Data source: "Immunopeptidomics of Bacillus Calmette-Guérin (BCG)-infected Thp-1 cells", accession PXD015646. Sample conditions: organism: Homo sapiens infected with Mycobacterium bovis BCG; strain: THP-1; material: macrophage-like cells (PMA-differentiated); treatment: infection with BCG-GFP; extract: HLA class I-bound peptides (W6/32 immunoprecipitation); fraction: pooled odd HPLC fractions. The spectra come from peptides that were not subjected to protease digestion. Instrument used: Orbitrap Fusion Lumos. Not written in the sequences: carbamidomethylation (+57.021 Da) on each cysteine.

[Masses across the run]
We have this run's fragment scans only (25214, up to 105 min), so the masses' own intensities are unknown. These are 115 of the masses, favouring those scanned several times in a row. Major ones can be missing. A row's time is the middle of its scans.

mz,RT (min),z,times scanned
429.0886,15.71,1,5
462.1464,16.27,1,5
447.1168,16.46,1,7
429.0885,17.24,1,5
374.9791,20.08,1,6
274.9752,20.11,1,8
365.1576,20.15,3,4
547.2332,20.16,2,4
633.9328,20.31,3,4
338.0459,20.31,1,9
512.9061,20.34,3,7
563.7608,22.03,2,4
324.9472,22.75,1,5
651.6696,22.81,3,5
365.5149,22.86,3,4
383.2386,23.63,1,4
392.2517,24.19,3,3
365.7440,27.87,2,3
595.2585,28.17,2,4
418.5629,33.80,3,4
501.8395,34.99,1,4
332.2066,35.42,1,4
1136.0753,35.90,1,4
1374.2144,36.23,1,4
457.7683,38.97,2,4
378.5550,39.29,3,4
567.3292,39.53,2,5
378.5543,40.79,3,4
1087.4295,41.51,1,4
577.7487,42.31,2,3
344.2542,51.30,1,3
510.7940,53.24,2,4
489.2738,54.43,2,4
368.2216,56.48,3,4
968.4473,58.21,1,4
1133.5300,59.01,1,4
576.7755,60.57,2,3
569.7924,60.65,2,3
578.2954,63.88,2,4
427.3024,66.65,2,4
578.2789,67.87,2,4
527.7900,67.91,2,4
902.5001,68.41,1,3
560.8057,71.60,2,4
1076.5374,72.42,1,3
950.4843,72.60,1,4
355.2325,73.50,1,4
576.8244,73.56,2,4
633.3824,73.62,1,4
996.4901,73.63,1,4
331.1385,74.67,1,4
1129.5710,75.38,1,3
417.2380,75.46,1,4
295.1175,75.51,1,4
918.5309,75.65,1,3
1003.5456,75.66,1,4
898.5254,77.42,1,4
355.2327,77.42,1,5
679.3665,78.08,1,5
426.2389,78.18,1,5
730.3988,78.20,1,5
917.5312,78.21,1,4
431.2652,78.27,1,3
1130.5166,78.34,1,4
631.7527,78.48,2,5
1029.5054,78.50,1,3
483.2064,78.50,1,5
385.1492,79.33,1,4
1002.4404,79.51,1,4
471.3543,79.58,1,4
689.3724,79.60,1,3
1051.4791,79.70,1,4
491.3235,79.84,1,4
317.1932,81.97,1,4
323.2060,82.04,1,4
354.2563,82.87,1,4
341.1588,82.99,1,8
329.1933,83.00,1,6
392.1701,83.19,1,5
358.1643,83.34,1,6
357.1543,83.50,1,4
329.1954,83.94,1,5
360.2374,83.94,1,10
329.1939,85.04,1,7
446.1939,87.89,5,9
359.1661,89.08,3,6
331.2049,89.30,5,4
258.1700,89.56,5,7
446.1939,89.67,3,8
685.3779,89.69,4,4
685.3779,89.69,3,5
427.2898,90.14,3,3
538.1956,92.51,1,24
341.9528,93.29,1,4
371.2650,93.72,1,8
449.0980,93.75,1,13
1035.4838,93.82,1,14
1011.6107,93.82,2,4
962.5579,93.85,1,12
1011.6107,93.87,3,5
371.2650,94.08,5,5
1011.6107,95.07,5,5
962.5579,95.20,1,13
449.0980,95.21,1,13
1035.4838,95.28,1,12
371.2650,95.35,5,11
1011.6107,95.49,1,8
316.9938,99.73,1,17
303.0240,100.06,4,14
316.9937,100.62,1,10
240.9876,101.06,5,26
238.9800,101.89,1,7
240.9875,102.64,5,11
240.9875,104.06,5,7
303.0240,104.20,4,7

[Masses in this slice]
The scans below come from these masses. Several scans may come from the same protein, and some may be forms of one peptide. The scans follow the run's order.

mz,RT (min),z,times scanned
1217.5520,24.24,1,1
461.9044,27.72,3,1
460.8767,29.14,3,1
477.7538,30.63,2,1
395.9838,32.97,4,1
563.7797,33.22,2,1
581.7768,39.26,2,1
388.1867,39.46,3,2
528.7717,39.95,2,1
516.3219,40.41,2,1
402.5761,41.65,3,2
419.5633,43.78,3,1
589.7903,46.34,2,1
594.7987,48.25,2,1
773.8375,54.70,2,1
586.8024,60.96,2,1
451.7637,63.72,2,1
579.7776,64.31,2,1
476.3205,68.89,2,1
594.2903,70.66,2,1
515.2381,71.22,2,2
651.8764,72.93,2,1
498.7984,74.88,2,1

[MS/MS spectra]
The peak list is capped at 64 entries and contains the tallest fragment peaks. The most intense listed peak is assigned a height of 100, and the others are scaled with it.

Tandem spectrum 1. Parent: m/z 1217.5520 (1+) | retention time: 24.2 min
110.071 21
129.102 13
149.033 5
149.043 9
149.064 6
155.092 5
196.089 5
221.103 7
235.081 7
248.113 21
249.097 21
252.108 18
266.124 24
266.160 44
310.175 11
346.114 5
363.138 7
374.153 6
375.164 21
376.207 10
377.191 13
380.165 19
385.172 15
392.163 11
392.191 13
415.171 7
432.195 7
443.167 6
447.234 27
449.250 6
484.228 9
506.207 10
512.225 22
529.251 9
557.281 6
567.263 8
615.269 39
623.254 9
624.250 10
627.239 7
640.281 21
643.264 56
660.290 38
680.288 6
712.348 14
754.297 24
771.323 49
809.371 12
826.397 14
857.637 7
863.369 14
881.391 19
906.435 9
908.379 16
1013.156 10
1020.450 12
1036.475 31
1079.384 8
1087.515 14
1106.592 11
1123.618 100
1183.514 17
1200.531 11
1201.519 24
Matches:
- MPYNHQHKY 0.99
Annotation:
| m/z | ion |
|---|---|
| 310.18 | y2 |
| 447.23 | y3 |
| 712.35 | y5 |
| 826.40 | y6 |
| 392.16 | b3 |
| 506.21 | b4 |
| 643.26 | b5 |
| 771.32 | b6 |
| 908.38 | b7 |
| 1036.48 | b8 |
| 557.28 | y4-H2O |
| 809.37 | y6-NH3 |
| 754.30 | b6-NH3 |
| 615.27 | a5 |
| 1200.53 | p-NH3 |
| 375.16 | int PYN |
| 380.17 | int NHQ |
| 415.17 | int YNH |
| 512.23 | int PYNH |
| 640.28 | int PYNHQ |
| 110.07 | immonium H |

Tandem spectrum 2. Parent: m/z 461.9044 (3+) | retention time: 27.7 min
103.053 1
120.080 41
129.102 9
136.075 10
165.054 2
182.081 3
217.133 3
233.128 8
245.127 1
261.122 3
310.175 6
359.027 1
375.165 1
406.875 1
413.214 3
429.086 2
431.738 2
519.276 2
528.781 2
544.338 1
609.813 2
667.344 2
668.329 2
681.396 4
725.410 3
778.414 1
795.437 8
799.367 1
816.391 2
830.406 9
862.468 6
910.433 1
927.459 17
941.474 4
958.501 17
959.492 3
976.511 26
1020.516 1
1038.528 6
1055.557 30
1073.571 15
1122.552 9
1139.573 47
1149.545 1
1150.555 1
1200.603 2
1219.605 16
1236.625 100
Matches:
- FPYNHRMKKY 0.99
Annotation:
| m/z | ion |
|---|---|
| 182.08 | y1 |
| 310.18 | y2 |
| 725.41 | y5 |
| 862.47 | y6 |
| 431.74 | y6²⁺ |
| 976.51 | y7 |
| 1139.57 | y8 |
| 1236.63 | y9 |
| 245.13 | b2 |
| 959.49 | y7-NH3 |
| 1122.55 | y8-NH3 |
| 1219.61 | y9-NH3 |
| 217.13 | a2 |
| 233.13 | int PY-CO |
| 261.12 | int PY |
| 375.17 | int PYN |
| 544.34 | int RMKK |
| 799.37 | int PYNHRM |
| 120.08 | immonium F |
| 136.08 | immonium Y |

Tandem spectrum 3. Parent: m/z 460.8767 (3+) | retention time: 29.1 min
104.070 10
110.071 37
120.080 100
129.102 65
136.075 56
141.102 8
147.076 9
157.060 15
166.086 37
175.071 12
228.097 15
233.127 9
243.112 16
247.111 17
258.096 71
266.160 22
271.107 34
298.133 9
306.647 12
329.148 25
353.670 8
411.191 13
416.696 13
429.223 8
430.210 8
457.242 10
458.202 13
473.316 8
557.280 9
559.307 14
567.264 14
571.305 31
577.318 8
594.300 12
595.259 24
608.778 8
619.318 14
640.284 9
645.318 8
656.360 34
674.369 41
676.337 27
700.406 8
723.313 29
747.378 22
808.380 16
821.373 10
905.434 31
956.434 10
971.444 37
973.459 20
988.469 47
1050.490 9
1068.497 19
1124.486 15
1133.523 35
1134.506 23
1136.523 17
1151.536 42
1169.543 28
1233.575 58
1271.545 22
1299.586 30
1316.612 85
Matches:
- M(+15.99)PYNHQHKYF 0.99
Annotation:
| m/z | ion |
|---|---|
| 166.09 | y1 |
| 329.15 | y2 |
| 457.24 | y3 |
| 594.30 | y4 |
| 430.21 | y6²⁺ |
| 973.46 | y7 |
| 1136.52 | y8 |
| 1233.58 | y9 |
| 956.43 | y7-NH3 |
| 608.78 | y9-NH3²⁺ |
| 458.20 | b4-CH4SO |
| 595.26 | b5-CH4SO |
| 723.31 | b6-CH4SO |
| 988.47 | b8-CH4SO |
| 1151.54 | b9-CH4SO |
| 429.22 | int HKY |
| 557.28 | int QHKY |
| 640.28 | int PYNHQ |
| 110.07 | immonium H |
| 120.08 | immonium F |
| 136.08 | immonium Y |

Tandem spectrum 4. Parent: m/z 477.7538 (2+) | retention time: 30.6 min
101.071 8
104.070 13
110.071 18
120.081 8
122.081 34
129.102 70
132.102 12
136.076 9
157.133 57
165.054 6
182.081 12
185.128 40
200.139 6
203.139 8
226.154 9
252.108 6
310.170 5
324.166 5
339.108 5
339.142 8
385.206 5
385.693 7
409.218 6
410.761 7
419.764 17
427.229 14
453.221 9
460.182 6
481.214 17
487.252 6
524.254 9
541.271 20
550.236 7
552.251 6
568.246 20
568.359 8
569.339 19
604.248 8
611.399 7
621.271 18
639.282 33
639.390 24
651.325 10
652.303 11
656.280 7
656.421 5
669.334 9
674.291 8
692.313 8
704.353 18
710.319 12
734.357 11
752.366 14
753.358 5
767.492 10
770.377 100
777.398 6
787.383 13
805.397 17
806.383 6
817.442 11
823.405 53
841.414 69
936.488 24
Matches:
- LATQNHSAL 0.99
Annotation:
| m/z | ion |
|---|---|
| 132.10 | y1 |
| 203.14 | y2 |
| 427.23 | y4 |
| 541.27 | y5 |
| 669.33 | y6 |
| 770.38 | y7 |
| 385.69 | y7²⁺ |
| 841.41 | y8 |
| 185.13 | b2 |
| 752.37 | b7 |
| 823.41 | b8 |
| 409.22 | y4-H2O |
| 651.33 | y6-H2O |
| 652.30 | y6-NH3 |
| 753.36 | y7-NH3 |
| 324.17 | b6-H2O²⁺ |
| 734.36 | b7-H2O |
| 805.40 | b8-H2O |
| 806.38 | b8-NH3 |
| 157.13 | a2 |
| 252.11 | int NH |
| 339.14 | int NHS |
| 481.21 | int TQNH |
| 101.07 | immonium Q |
| 110.07 | immonium H |

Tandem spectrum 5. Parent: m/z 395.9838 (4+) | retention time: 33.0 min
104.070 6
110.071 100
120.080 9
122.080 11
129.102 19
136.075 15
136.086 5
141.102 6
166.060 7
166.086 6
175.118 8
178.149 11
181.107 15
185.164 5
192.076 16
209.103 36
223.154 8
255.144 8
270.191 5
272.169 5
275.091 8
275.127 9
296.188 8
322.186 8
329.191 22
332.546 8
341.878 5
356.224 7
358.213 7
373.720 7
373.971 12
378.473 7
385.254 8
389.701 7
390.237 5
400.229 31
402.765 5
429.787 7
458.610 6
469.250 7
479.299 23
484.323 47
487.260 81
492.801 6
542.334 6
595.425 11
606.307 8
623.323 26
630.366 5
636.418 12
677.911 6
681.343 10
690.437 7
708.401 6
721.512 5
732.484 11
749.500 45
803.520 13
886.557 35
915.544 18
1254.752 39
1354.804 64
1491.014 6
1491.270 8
Matches:
- AHILRVLPGHSAGPR 0.99
Annotation:
| m/z | ion |
|---|---|
| 175.12 | y1 |
| 272.17 | y2 |
| 329.19 | y3 |
| 400.23 | y4 |
| 487.26 | y5 |
| 681.34 | y7 |
| 389.70 | y8²⁺ |
| 630.37 | y12²⁺ |
| 209.10 | b2 |
| 322.19 | b3 |
| 296.19 | b5²⁺ |
| 690.44 | b6 |
| 803.52 | b7 |
| 479.30 | b9²⁺ |
| 255.14 | y2-NH3 |
| 469.25 | y5-H2O |
| 606.31 | y6-H2O |
| 1354.80 | y13-H2O |
| 677.91 | y13-H2O²⁺ |
| 181.11 | a2 |
| 270.19 | int LR |
| 110.07 | immonium H |

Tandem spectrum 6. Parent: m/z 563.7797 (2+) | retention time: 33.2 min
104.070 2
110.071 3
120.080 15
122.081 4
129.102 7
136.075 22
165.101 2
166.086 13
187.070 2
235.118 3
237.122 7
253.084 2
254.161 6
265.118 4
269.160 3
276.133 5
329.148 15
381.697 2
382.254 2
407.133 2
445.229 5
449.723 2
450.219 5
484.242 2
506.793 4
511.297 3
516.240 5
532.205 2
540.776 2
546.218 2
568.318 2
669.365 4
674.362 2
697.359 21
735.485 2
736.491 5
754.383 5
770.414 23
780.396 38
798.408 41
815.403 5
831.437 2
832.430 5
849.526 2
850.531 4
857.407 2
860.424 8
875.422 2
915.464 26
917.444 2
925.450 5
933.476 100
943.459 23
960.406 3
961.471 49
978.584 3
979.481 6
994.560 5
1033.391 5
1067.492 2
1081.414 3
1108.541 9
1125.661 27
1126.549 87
Matches:
- RPKEGETYF 0.99
Annotation:
| m/z | ion |
|---|---|
| 166.09 | y1 |
| 329.15 | y2 |
| 254.16 | b2 |
| 382.25 | b3 |
| 511.30 | b4 |
| 568.32 | b5 |
| 697.36 | b6 |
| 798.41 | b7 |
| 961.47 | b8 |
| 780.40 | b7-H2O |
| 943.46 | b8-H2O |
| 669.37 | a6 |
| 770.41 | a7 |
| 933.48 | a8 |
| 1126.55 | p |
| 120.08 | immonium F |
| 136.08 | immonium Y |

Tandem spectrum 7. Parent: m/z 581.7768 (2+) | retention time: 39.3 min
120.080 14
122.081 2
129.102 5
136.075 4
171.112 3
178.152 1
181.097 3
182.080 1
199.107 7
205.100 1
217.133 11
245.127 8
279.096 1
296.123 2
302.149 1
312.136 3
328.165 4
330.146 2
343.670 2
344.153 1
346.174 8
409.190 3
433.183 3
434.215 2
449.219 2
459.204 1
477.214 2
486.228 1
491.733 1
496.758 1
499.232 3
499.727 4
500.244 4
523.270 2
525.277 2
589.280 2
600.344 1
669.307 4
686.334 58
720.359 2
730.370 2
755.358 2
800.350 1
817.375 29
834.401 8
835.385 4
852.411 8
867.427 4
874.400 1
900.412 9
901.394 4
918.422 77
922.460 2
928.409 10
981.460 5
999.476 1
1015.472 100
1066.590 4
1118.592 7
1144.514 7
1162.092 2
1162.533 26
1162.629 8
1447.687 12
Matches:
- FPTMPRHNY 0.99
Annotation:
| m/z | ion |
|---|---|
| 182.08 | y1 |
| 296.12 | y2 |
| 433.18 | y3 |
| 589.28 | y4 |
| 686.33 | y5 |
| 343.67 | y5²⁺ |
| 817.38 | y6 |
| 409.19 | y6²⁺ |
| 918.42 | y7 |
| 1015.47 | y8 |
| 245.13 | b2 |
| 346.17 | b3 |
| 477.21 | b4 |
| 730.37 | b6 |
| 867.43 | b7 |
| 434.22 | b7²⁺ |
| 981.46 | b8 |
| 279.10 | y2-NH3 |
| 669.31 | y5-NH3 |
| 800.35 | y6-NH3 |
| 900.41 | y7-H2O |
| 901.39 | y7-NH3 |
| 499.23 | y8-H2O²⁺ |
| 499.73 | y8-NH3²⁺ |
| 328.17 | b3-H2O |
| 459.20 | b4-H2O |
| 217.13 | a2 |
| 449.22 | a4 |
| 1162.53 | p |
| 171.11 | int PT-CO |
| 181.10 | int PT-H2O |
| 199.11 | int PT |
| 312.14 | int PTM-H2O |
| 330.15 | int PTM |
| 720.36 | int PTMPRH |
| 120.08 | immonium F |
| 136.08 | immonium Y |

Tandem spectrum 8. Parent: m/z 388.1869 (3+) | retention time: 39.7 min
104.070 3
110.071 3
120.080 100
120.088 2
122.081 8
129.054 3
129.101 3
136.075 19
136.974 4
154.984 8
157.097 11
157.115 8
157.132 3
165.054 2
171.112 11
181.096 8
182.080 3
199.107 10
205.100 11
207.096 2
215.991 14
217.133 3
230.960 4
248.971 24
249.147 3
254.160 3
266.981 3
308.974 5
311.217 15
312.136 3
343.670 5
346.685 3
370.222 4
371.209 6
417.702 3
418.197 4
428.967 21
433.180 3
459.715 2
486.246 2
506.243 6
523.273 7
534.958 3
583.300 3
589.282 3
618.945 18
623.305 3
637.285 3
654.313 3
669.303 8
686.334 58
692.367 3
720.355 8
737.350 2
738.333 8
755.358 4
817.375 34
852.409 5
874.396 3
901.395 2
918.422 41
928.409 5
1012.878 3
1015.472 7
The same neutral mass as scan 7, at another charge and at about the same time. Recurring here: scan 7's y1, y3, y4, y5, y5²⁺, y6, y7 and y8.
Matches:
- FPTMPRHNY 0.99
Annotation:
| m/z | ion |
|---|---|
| 182.08 | y1 |
| 433.18 | y3 |
| 589.28 | y4 |
| 686.33 | y5 |
| 343.67 | y5²⁺ |
| 817.38 | y6 |
| 918.42 | y7 |
| 459.72 | y7²⁺ |
| 1015.47 | y8 |
| 669.30 | y5-NH3 |
| 901.40 | y7-NH3 |
| 217.13 | a2 |
| 171.11 | int PT-CO |
| 181.10 | int PT-H2O |
| 199.11 | int PT |
| 254.16 | int PR |
| 486.25 | int TMPR |
| 583.30 | int PTMPR |
| 720.36 | int PTMPRH |
| 110.07 | immonium H |
| 120.08 | immonium F |
| 136.08 | immonium Y |

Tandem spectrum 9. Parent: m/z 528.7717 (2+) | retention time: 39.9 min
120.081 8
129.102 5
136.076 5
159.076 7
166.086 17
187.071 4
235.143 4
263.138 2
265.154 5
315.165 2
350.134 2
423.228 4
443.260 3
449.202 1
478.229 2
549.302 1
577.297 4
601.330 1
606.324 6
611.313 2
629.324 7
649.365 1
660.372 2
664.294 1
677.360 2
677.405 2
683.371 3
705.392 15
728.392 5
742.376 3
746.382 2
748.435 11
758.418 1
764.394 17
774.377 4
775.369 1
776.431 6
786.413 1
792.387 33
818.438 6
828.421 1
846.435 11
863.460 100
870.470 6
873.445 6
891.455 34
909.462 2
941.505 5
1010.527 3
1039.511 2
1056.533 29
Matches:
- DAKKGEYVF 0.99
Annotation:
| m/z | ion |
|---|---|
| 166.09 | y1 |
| 265.15 | y2 |
| 742.38 | y6 |
| 870.47 | y7 |
| 941.51 | y8 |
| 187.07 | b2 |
| 315.17 | b3 |
| 443.26 | b4 |
| 629.32 | b6 |
| 792.39 | b7 |
| 891.46 | b8 |
| 611.31 | b6-H2O |
| 774.38 | b7-H2O |
| 873.45 | b8-H2O |
| 159.08 | a2 |
| 601.33 | a6 |
| 764.39 | a7 |
| 863.46 | a8 |
| 1056.53 | p |
| 350.13 | int GEY |
| 449.20 | int GEYV |
| 478.23 | int KGEY |
| 120.08 | immonium F |
| 136.08 | immonium Y |

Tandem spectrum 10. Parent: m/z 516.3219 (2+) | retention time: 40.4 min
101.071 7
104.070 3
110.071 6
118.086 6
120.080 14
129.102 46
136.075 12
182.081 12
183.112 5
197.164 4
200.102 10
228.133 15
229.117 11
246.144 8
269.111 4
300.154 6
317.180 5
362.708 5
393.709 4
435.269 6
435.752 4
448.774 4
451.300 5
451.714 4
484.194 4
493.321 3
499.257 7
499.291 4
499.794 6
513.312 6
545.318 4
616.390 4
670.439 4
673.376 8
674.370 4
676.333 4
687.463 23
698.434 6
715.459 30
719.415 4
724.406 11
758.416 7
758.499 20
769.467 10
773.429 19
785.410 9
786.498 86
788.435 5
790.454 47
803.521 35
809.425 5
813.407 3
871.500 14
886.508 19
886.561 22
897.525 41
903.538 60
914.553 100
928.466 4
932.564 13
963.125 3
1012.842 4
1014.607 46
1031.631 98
Matches:
- KLARFVAQV 0.99
Annotation:
| m/z | ion |
|---|---|
| 118.09 | y1 |
| 246.14 | y2 |
| 317.18 | y3 |
| 719.42 | y6 |
| 790.45 | y7 |
| 903.54 | y8 |
| 616.39 | b5 |
| 715.46 | b6 |
| 786.50 | b7 |
| 914.55 | b8 |
| 228.13 | y2-H2O |
| 229.12 | y2-NH3 |
| 300.15 | y3-NH3 |
| 773.43 | y7-NH3 |
| 886.51 | y8-NH3 |
| 698.43 | b6-NH3 |
| 769.47 | b7-NH3 |
| 897.53 | b8-NH3 |
| 448.77 | b8-H2O²⁺ |
| 687.46 | a6 |
| 758.50 | a7 |
| 886.56 | a8 |
| 1031.63 | p |
| 200.10 | int AQ |
| 101.07 | immonium Q |
| 120.08 | immonium F |

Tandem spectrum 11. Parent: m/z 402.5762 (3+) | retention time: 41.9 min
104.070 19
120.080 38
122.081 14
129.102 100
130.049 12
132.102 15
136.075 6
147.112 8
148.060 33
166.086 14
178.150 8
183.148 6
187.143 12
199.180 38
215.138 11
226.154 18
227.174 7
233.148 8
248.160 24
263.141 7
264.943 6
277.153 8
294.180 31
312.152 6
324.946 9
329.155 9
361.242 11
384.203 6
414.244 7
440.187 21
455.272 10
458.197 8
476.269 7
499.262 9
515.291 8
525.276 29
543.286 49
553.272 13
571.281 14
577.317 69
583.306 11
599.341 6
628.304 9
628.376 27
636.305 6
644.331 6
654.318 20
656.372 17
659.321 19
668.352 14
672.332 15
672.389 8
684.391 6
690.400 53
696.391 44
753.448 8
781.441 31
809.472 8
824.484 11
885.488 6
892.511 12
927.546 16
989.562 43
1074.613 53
Matches:
- TLVSLGTLAAFL 0.35
Annotation:
| m/z | ion |
|---|---|
| 132.10 | y1 |
| 892.51 | y9 |
| 215.14 | b2 |
| 672.39 | b7 |
| 927.55 | b10 |
| 1074.61 | b11 |
| 187.14 | a2 |
| 120.08 | immonium F |

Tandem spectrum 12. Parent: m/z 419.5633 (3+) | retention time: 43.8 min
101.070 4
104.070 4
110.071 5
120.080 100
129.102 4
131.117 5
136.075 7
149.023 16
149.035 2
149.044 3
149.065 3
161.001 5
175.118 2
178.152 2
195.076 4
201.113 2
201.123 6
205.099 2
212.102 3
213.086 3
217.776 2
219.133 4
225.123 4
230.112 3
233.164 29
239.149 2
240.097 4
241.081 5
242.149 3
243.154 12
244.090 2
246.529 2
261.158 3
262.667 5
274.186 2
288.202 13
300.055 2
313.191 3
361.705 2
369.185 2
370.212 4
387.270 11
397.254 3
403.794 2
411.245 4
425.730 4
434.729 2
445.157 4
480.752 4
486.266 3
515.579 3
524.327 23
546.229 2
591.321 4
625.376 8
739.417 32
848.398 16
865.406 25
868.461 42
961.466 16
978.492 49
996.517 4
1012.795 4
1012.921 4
Matches:
- FLQENTHVRL 0.99
Annotation:
| m/z | ion |
|---|---|
| 288.20 | y2 |
| 387.27 | y3 |
| 524.33 | y4 |
| 262.67 | y4²⁺ |
| 625.38 | y5 |
| 313.19 | y5²⁺ |
| 739.42 | y6 |
| 370.21 | y6²⁺ |
| 868.46 | y7 |
| 434.73 | y7²⁺ |
| 996.52 | y8 |
| 261.16 | b2 |
| 425.73 | y7-H2O²⁺ |
| 233.16 | a2 |
| 242.15 | int LQ |
| 244.09 | int EN |
| 101.07 | immonium Q |
| 110.07 | immonium H |
| 120.08 | immonium F |

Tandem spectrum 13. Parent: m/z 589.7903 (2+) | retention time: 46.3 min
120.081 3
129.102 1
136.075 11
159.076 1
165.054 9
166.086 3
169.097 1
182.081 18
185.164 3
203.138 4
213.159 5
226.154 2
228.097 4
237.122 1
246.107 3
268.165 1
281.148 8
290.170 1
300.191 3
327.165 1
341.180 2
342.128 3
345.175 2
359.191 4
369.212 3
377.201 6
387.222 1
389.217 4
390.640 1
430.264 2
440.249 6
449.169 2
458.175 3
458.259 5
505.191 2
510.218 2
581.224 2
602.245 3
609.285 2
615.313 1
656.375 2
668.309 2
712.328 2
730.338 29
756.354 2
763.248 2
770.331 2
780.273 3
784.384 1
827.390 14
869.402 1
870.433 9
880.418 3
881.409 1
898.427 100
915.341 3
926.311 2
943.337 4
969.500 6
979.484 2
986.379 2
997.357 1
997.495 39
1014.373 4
Matches:
- KPYPEDPAVY 0.99
Annotation:
| m/z | ion |
|---|---|
| 182.08 | y1 |
| 281.15 | y2 |
| 226.15 | b2 |
| 389.22 | b3 |
| 615.31 | b5 |
| 730.34 | b6 |
| 827.39 | b7 |
| 898.43 | b8 |
| 997.50 | b9 |
| 712.33 | b6-H2O |
| 880.42 | b8-H2O |
| 881.41 | b8-NH3 |
| 979.48 | b9-H2O |
| 870.43 | a8 |
| 969.50 | a9 |
| 169.10 | int PA |
| 268.17 | int PAV |
| 342.13 | int PED |
| 505.19 | int YPED |
| 510.22 | int PEDPA |
| 602.25 | int PYPED |
| 609.29 | int PEDPAV |
| 136.08 | immonium Y |

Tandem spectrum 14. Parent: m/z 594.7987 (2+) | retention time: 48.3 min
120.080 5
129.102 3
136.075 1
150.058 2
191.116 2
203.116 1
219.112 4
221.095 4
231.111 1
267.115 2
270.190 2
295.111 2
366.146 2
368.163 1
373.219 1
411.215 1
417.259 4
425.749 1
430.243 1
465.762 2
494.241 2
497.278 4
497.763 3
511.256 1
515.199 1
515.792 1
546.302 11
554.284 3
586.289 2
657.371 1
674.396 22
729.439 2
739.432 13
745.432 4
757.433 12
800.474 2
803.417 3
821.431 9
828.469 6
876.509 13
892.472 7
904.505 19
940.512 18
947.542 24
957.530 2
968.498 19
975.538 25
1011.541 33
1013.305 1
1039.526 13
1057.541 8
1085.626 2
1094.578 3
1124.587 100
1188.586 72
Matches:
- RIFEKM(+15.99)FAM 0.99
Annotation:
| m/z | ion |
|---|---|
| 150.06 | y1 |
| 221.10 | y2 |
| 368.16 | y3 |
| 515.20 | y4 |
| 270.19 | b2 |
| 417.26 | b3 |
| 546.30 | b4 |
| 674.40 | b5 |
| 821.43 | b6 |
| 411.22 | b6²⁺ |
| 968.50 | b7 |
| 657.37 | b5-NH3 |
| 757.43 | b6-CH4SO |
| 803.42 | b6-H2O |
| 904.51 | b7-CH4SO |
| 975.54 | b8-CH4SO |
| 586.29 | p-NH3²⁺ |
| 1188.59 | p |
| 120.08 | immonium F |

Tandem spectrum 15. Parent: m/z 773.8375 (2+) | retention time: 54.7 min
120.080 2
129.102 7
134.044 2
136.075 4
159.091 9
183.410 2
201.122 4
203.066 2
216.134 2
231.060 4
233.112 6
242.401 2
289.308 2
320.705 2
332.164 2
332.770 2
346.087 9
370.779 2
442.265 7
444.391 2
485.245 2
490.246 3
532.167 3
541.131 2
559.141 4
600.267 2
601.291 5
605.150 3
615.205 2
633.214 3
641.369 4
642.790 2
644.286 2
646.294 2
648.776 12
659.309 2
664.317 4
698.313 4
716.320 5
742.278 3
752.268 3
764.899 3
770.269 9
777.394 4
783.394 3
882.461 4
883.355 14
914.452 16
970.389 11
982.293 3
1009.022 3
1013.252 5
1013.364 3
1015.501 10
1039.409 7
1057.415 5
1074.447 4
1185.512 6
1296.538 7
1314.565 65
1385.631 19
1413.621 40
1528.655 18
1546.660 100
Matches:
- DDDWTHLSSKEVD 0.99
Annotation:
| m/z | ion |
|---|---|
| 134.04 | y1 |
| 233.11 | y2 |
| 490.25 | y4 |
| 664.32 | y6 |
| 777.39 | y7 |
| 914.45 | y8 |
| 1015.50 | y9 |
| 601.29 | y10²⁺ |
| 716.32 | y12²⁺ |
| 231.06 | b2 |
| 346.09 | b3 |
| 532.17 | b4 |
| 633.21 | b5 |
| 770.27 | b6 |
| 883.36 | b7 |
| 970.39 | b8 |
| 1057.42 | b9 |
| 1185.51 | b10 |
| 1314.57 | b11 |
| 1413.62 | b12 |
| 646.29 | y6-H2O |
| 615.21 | b5-H2O |
| 752.27 | b6-H2O |
| 1039.41 | b9-H2O |
| 1296.54 | b11-H2O |
| 648.78 | b11-H2O²⁺ |
| 698.31 | b12-H2O²⁺ |
| 203.07 | a2 |
| 742.28 | a6 |
| 1385.63 | a12 |
| 1546.66 | p |
| 201.12 | int LS |
| 216.13 | int SK |
| 159.09 | immonium W |

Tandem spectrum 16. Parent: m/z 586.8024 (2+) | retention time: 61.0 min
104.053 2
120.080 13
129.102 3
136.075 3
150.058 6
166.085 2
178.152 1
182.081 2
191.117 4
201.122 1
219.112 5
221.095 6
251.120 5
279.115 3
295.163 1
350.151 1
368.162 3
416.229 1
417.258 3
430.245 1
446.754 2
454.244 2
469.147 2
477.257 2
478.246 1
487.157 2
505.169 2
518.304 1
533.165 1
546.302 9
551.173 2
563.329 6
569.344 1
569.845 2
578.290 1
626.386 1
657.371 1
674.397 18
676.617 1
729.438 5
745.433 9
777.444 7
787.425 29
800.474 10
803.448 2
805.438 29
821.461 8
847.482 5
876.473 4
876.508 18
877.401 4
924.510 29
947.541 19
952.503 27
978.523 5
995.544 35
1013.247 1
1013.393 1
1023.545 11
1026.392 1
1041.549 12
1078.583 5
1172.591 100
Against scan 14, the neutral mass is about 15.99 Da lighter. Recurring here: that scan's b3, b4, b5, y1, y2 and y3. Moved by the same mass: that scan's b6 to 805.44, b7 to 952.50.
Matches:
- RIFEKMFAM 0.99
Annotation:
| m/z | ion |
|---|---|
| 150.06 | y1 |
| 221.10 | y2 |
| 368.16 | y3 |
| 417.26 | b3 |
| 546.30 | b4 |
| 674.40 | b5 |
| 805.44 | b6 |
| 952.50 | b7 |
| 1023.55 | b8 |
| 350.15 | y3-H2O |
| 657.37 | b5-NH3 |
| 787.43 | b6-H2O |
| 518.30 | a4 |
| 777.44 | a6 |
| 924.51 | a7 |
| 995.54 | a8 |
| 578.29 | p-NH3²⁺ |
| 1172.59 | p |
| 478.25 | int KMFA |
| 104.05 | immonium M |
| 120.08 | immonium F |

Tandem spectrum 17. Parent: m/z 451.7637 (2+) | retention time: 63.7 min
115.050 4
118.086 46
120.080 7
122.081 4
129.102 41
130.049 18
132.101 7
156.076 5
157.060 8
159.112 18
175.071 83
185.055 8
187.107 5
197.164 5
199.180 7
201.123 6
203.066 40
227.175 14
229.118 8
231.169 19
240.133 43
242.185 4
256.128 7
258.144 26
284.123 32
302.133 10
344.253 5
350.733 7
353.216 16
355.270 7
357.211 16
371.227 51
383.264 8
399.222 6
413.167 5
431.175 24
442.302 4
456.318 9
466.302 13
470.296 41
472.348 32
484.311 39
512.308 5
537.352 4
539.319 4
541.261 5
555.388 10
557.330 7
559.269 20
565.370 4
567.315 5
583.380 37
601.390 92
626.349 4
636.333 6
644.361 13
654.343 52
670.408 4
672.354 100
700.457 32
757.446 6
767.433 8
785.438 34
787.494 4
Matches:
- DSVEKLLV 0.99
Annotation:
| m/z | ion |
|---|---|
| 118.09 | y1 |
| 231.17 | y2 |
| 344.25 | y3 |
| 472.35 | y4 |
| 601.39 | y5 |
| 700.46 | y6 |
| 350.73 | y6²⁺ |
| 787.49 | y7 |
| 203.07 | b2 |
| 302.13 | b3 |
| 431.18 | b4 |
| 559.27 | b5 |
| 672.35 | b6 |
| 785.44 | b7 |
| 583.38 | y5-H2O |
| 185.06 | b2-H2O |
| 284.12 | b3-H2O |
| 413.17 | b4-H2O |
| 541.26 | b5-H2O |
| 654.34 | b6-H2O |
| 767.43 | b7-H2O |
| 175.07 | a2 |
| 644.36 | a6 |
| 757.45 | a7 |
| 159.11 | int SV-CO |
| 187.11 | int SV |
| 199.18 | int LL-CO |
| 201.12 | int VE-CO |
| 227.18 | int LL |
| 229.12 | int VE |
| 240.13 | int EK-H2O |
| 242.19 | int KL |
| 258.14 | int EK |
| 353.22 | int EKL-H2O |
| 355.27 | int KLL |
| 357.21 | int VEK |
| 371.23 | int EKL |
| 470.30 | int VEKL |
| 484.31 | int EKLL |

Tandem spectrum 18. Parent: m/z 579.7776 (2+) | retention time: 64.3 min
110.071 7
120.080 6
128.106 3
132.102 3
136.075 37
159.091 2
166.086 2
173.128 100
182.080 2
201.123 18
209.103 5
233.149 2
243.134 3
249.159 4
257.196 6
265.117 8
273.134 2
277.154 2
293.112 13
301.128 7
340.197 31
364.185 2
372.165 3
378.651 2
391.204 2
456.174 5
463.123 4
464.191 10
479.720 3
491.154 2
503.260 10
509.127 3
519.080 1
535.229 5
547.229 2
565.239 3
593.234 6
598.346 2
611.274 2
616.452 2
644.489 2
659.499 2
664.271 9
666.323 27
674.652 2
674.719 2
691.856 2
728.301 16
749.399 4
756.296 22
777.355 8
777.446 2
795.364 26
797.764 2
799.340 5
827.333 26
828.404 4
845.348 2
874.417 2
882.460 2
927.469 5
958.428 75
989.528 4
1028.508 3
Matches:
- SIYEYYHAL 0.99
Annotation:
| m/z | ion |
|---|---|
| 132.10 | y1 |
| 340.20 | y3 |
| 503.26 | y4 |
| 666.32 | y5 |
| 795.36 | y6 |
| 958.43 | y7 |
| 479.72 | y7²⁺ |
| 201.12 | b2 |
| 364.19 | b3 |
| 777.36 | y6-H2O |
| 173.13 | a2 |
| 209.10 | int HA |
| 249.16 | int IY-CO |
| 265.12 | int YE-CO |
| 273.13 | int YH-CO |
| 277.15 | int IY |
| 293.11 | int YE |
| 301.13 | int YH |
| 372.17 | int YHA |
| 456.17 | int YEY |
| 464.19 | int YYH |
| 535.23 | int YYHA |
| 593.23 | int EYYH |
| 110.07 | immonium H |
| 136.08 | immonium Y |

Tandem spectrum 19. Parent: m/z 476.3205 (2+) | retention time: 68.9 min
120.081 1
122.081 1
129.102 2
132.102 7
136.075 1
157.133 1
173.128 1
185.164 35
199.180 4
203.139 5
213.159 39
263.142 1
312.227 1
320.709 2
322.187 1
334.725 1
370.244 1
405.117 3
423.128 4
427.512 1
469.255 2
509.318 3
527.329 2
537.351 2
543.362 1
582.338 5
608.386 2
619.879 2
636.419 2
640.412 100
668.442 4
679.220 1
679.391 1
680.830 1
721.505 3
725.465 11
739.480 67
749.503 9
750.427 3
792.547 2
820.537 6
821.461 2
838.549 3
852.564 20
Matches:
- VLVPRLAAL 0.99
Annotation:
| m/z | ion |
|---|---|
| 132.10 | y1 |
| 203.14 | y2 |
| 543.36 | y5 |
| 640.41 | y6 |
| 320.71 | y6²⁺ |
| 739.48 | y7 |
| 370.24 | y7²⁺ |
| 852.56 | y8 |
| 213.16 | b2 |
| 312.23 | b3 |
| 749.50 | b7 |
| 820.54 | b8 |
| 185.16 | a2 |
| 721.51 | a7 |
| 792.55 | a8 |
| 509.32 | int PRLAA |

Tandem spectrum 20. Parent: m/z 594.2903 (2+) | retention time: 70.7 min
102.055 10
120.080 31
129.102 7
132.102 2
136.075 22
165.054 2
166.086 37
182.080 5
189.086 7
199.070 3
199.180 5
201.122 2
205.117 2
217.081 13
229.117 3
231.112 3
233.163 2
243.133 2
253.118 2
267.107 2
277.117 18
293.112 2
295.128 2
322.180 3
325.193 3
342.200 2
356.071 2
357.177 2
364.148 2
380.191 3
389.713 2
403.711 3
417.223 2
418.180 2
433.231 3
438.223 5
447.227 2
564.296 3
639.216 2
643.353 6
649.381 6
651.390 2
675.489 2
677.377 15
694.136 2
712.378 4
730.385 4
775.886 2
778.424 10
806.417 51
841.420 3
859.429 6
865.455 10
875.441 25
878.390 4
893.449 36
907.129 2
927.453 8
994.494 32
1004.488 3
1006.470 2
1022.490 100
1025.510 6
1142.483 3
Matches:
- YPRFLESEF 0.99
Annotation:
| m/z | ion |
|---|---|
| 166.09 | y1 |
| 295.13 | y2 |
| 927.45 | y7 |
| 417.22 | b3 |
| 564.30 | b4 |
| 677.38 | b5 |
| 806.42 | b6 |
| 403.71 | b6²⁺ |
| 893.45 | b7 |
| 447.23 | b7²⁺ |
| 1022.49 | b8 |
| 277.12 | y2-H2O |
| 364.15 | y3-H2O |
| 875.44 | b7-H2O |
| 438.22 | b7-H2O²⁺ |
| 1004.49 | b8-H2O |
| 649.38 | a5 |
| 778.42 | a6 |
| 865.46 | a7 |
| 994.49 | a8 |
| 189.09 | int ES-CO |
| 199.07 | int ES-H2O |
| 217.08 | int ES |
| 243.13 | int LE |
| 643.35 | int PRFLE |
| 730.39 | int PRFLES |
| 102.06 | immonium E |
| 120.08 | immonium F |
| 136.08 | immonium Y |

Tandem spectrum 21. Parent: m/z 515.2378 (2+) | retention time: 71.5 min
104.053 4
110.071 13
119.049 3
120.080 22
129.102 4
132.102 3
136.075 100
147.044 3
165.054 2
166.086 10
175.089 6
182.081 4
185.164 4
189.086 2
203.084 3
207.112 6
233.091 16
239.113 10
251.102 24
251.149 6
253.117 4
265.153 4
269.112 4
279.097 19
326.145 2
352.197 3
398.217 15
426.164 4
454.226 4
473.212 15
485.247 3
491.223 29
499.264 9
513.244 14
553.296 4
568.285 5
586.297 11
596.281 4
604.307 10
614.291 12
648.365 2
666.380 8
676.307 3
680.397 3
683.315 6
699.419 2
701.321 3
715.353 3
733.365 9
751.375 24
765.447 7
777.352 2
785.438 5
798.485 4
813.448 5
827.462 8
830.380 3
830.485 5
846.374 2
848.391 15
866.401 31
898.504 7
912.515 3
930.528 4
Matches:
- YDFIHTSF 0.99
Annotation:
| m/z | ion |
|---|---|
| 166.09 | y1 |
| 253.12 | y2 |
| 491.22 | y4 |
| 604.31 | y5 |
| 751.38 | y6 |
| 866.40 | y7 |
| 279.10 | b2 |
| 426.16 | b3 |
| 676.31 | b5 |
| 777.35 | b6 |
| 473.21 | y4-H2O |
| 586.30 | y5-H2O |
| 733.37 | y6-H2O |
| 848.39 | y7-H2O |
| 846.37 | b7-H2O |
| 251.10 | a2 |
| 189.09 | int TS |
| 239.11 | int HT |
| 251.15 | int IH |
| 326.15 | int HTS |
| 352.20 | int IHT |
| 398.22 | int FIH |
| 499.26 | int FIHT |
| 513.24 | int DFIH |
| 110.07 | immonium H |
| 120.08 | immonium F |
| 136.08 | immonium Y |

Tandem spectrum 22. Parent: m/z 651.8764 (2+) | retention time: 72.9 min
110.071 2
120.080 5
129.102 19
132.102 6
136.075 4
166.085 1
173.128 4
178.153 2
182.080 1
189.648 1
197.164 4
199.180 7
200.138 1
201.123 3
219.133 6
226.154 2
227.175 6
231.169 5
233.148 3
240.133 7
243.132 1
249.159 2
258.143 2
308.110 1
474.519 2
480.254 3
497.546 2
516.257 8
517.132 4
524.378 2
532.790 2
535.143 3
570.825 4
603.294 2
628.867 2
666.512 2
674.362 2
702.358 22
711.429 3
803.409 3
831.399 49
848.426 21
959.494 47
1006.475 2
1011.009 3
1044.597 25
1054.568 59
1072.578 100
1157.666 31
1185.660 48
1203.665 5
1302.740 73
Compared with scan 17, this peptide measures about 400.23 Da heavier. Shared peaks include that scan's y2. Shifted by that mass: scan 17's b2 to 603.29 (b5 here), b3 to 702.36 (b6 here), b4 to 831.40 (b7 here), b5 to 959.49 (b8 here), b6 to 1072.58 (b9 here).
Matches:
- RMLDSVEKLLV 0.99
Annotation:
| m/z | ion |
|---|---|
| 231.17 | y2 |
| 516.26 | b4 |
| 603.29 | b5 |
| 702.36 | b6 |
| 831.40 | b7 |
| 959.49 | b8 |
| 480.25 | b8²⁺ |
| 1072.58 | b9 |
| 1185.66 | b10 |
| 1054.57 | b9-H2O |
| 674.36 | a6 |
| 803.41 | a7 |
| 1157.67 | a10 |
| 1302.74 | p |
| 199.18 | int LL-CO |
| 227.18 | int LL |
| 240.13 | int EK-H2O |
| 258.14 | int EK |

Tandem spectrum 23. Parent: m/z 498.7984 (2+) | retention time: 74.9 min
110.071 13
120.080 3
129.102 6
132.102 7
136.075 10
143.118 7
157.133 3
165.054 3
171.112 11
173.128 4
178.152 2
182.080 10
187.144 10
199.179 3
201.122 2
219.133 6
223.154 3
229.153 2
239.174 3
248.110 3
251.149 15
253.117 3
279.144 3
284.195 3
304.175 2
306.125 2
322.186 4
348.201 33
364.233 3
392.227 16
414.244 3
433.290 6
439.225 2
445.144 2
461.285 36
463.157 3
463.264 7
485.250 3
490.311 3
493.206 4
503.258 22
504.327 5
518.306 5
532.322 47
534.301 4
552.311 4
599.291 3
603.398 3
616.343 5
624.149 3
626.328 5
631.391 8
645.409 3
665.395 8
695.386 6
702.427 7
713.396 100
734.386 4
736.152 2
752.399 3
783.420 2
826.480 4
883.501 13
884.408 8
Matches:
- LGIPLHLAY 0.99
Annotation:
| m/z | ion |
|---|---|
| 182.08 | y1 |
| 253.12 | y2 |
| 503.26 | y4 |
| 616.34 | y5 |
| 713.40 | y6 |
| 826.48 | y7 |
| 883.50 | y8 |
| 171.11 | b2 |
| 284.20 | b3 |
| 631.39 | b6 |
| 485.25 | y4-H2O |
| 143.12 | a2 |
| 603.40 | a6 |
| 322.19 | int HLA |
| 348.20 | int PLH |
| 364.23 | int LHL |
| 461.29 | int IPLH |
| 532.32 | int PLHLA |
| 110.07 | immonium H |
| 136.08 | immonium Y |

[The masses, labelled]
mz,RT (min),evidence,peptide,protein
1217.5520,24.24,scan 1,MPYNHQHKY,FADS1
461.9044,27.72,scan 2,FPYNHRMKKY,ACO2
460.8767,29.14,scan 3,M(+15.99)PYNHQHKYF,FADS1
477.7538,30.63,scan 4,LATQNHSAL,GIT2
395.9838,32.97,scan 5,AHILRVLPGHSAGPR,ENG
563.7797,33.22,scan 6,RPKEGETYF,UGGT1
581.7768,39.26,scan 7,FPTMPRHNY,FADS1 (or a close relative)
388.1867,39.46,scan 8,FPTMPRHNY,FADS1 (or a close relative)
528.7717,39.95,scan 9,DAKKGEYVF,MOV10
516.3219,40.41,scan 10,KLARFVAQV,SUGP2
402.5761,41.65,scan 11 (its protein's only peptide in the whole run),TLVSLGTLAAFL (only a guess),"Cation-transporting P-type ATPase B (A0A1A2RV93), if the peptide is right (rests on one peptide)"
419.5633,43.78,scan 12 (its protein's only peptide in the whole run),FLQENTHVRL,APOBEC3B (or a close relative) (rests on one peptide)
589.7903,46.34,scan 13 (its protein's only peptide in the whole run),KPYPEDPAVY,CNOT4 (rests on one peptide)
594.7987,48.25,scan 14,RIFEKM(+15.99)FAM,NCKAP1L
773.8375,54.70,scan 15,DDDWTHLSSKEVD,SQSTM1
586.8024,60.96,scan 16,RIFEKMFAM,NCKAP1L
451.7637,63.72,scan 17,DSVEKLLV,NCKAP1L
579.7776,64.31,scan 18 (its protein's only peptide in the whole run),SIYEYYHAL,HIF1A (rests on one peptide)
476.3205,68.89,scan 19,VLVPRLAAL,TELO2
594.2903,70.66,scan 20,YPRFLESEF,RGS2
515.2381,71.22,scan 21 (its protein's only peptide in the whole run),YDFIHTSF,ERCC4 (rests on one peptide)
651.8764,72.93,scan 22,RMLDSVEKLLV,NCKAP1L
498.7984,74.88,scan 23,LGIPLHLAY,ENG

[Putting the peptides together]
- Scans 1, 3, 7 and 8: 3 peptides of Acyl-CoA (8-3)-desaturase (FADS1, O60427, Homo sapiens). These scans cover residues 257-266 and 388-396 of its 444 residues. 1 of the peptides could also come from a close relative.
- Scans 5 and 23: 2 peptides of Endoglin (ENG, P17813, Homo sapiens). These scans cover residues 112-120 and 218-232 of its 658 residues.
- Scans 14, 16, 17 and 22: 3 peptides of Nck-associated protein 1-like (NCKAP1L, P55160, Homo sapiens). These scans cover residues 523-533 and 546-554 of its 1127 residues.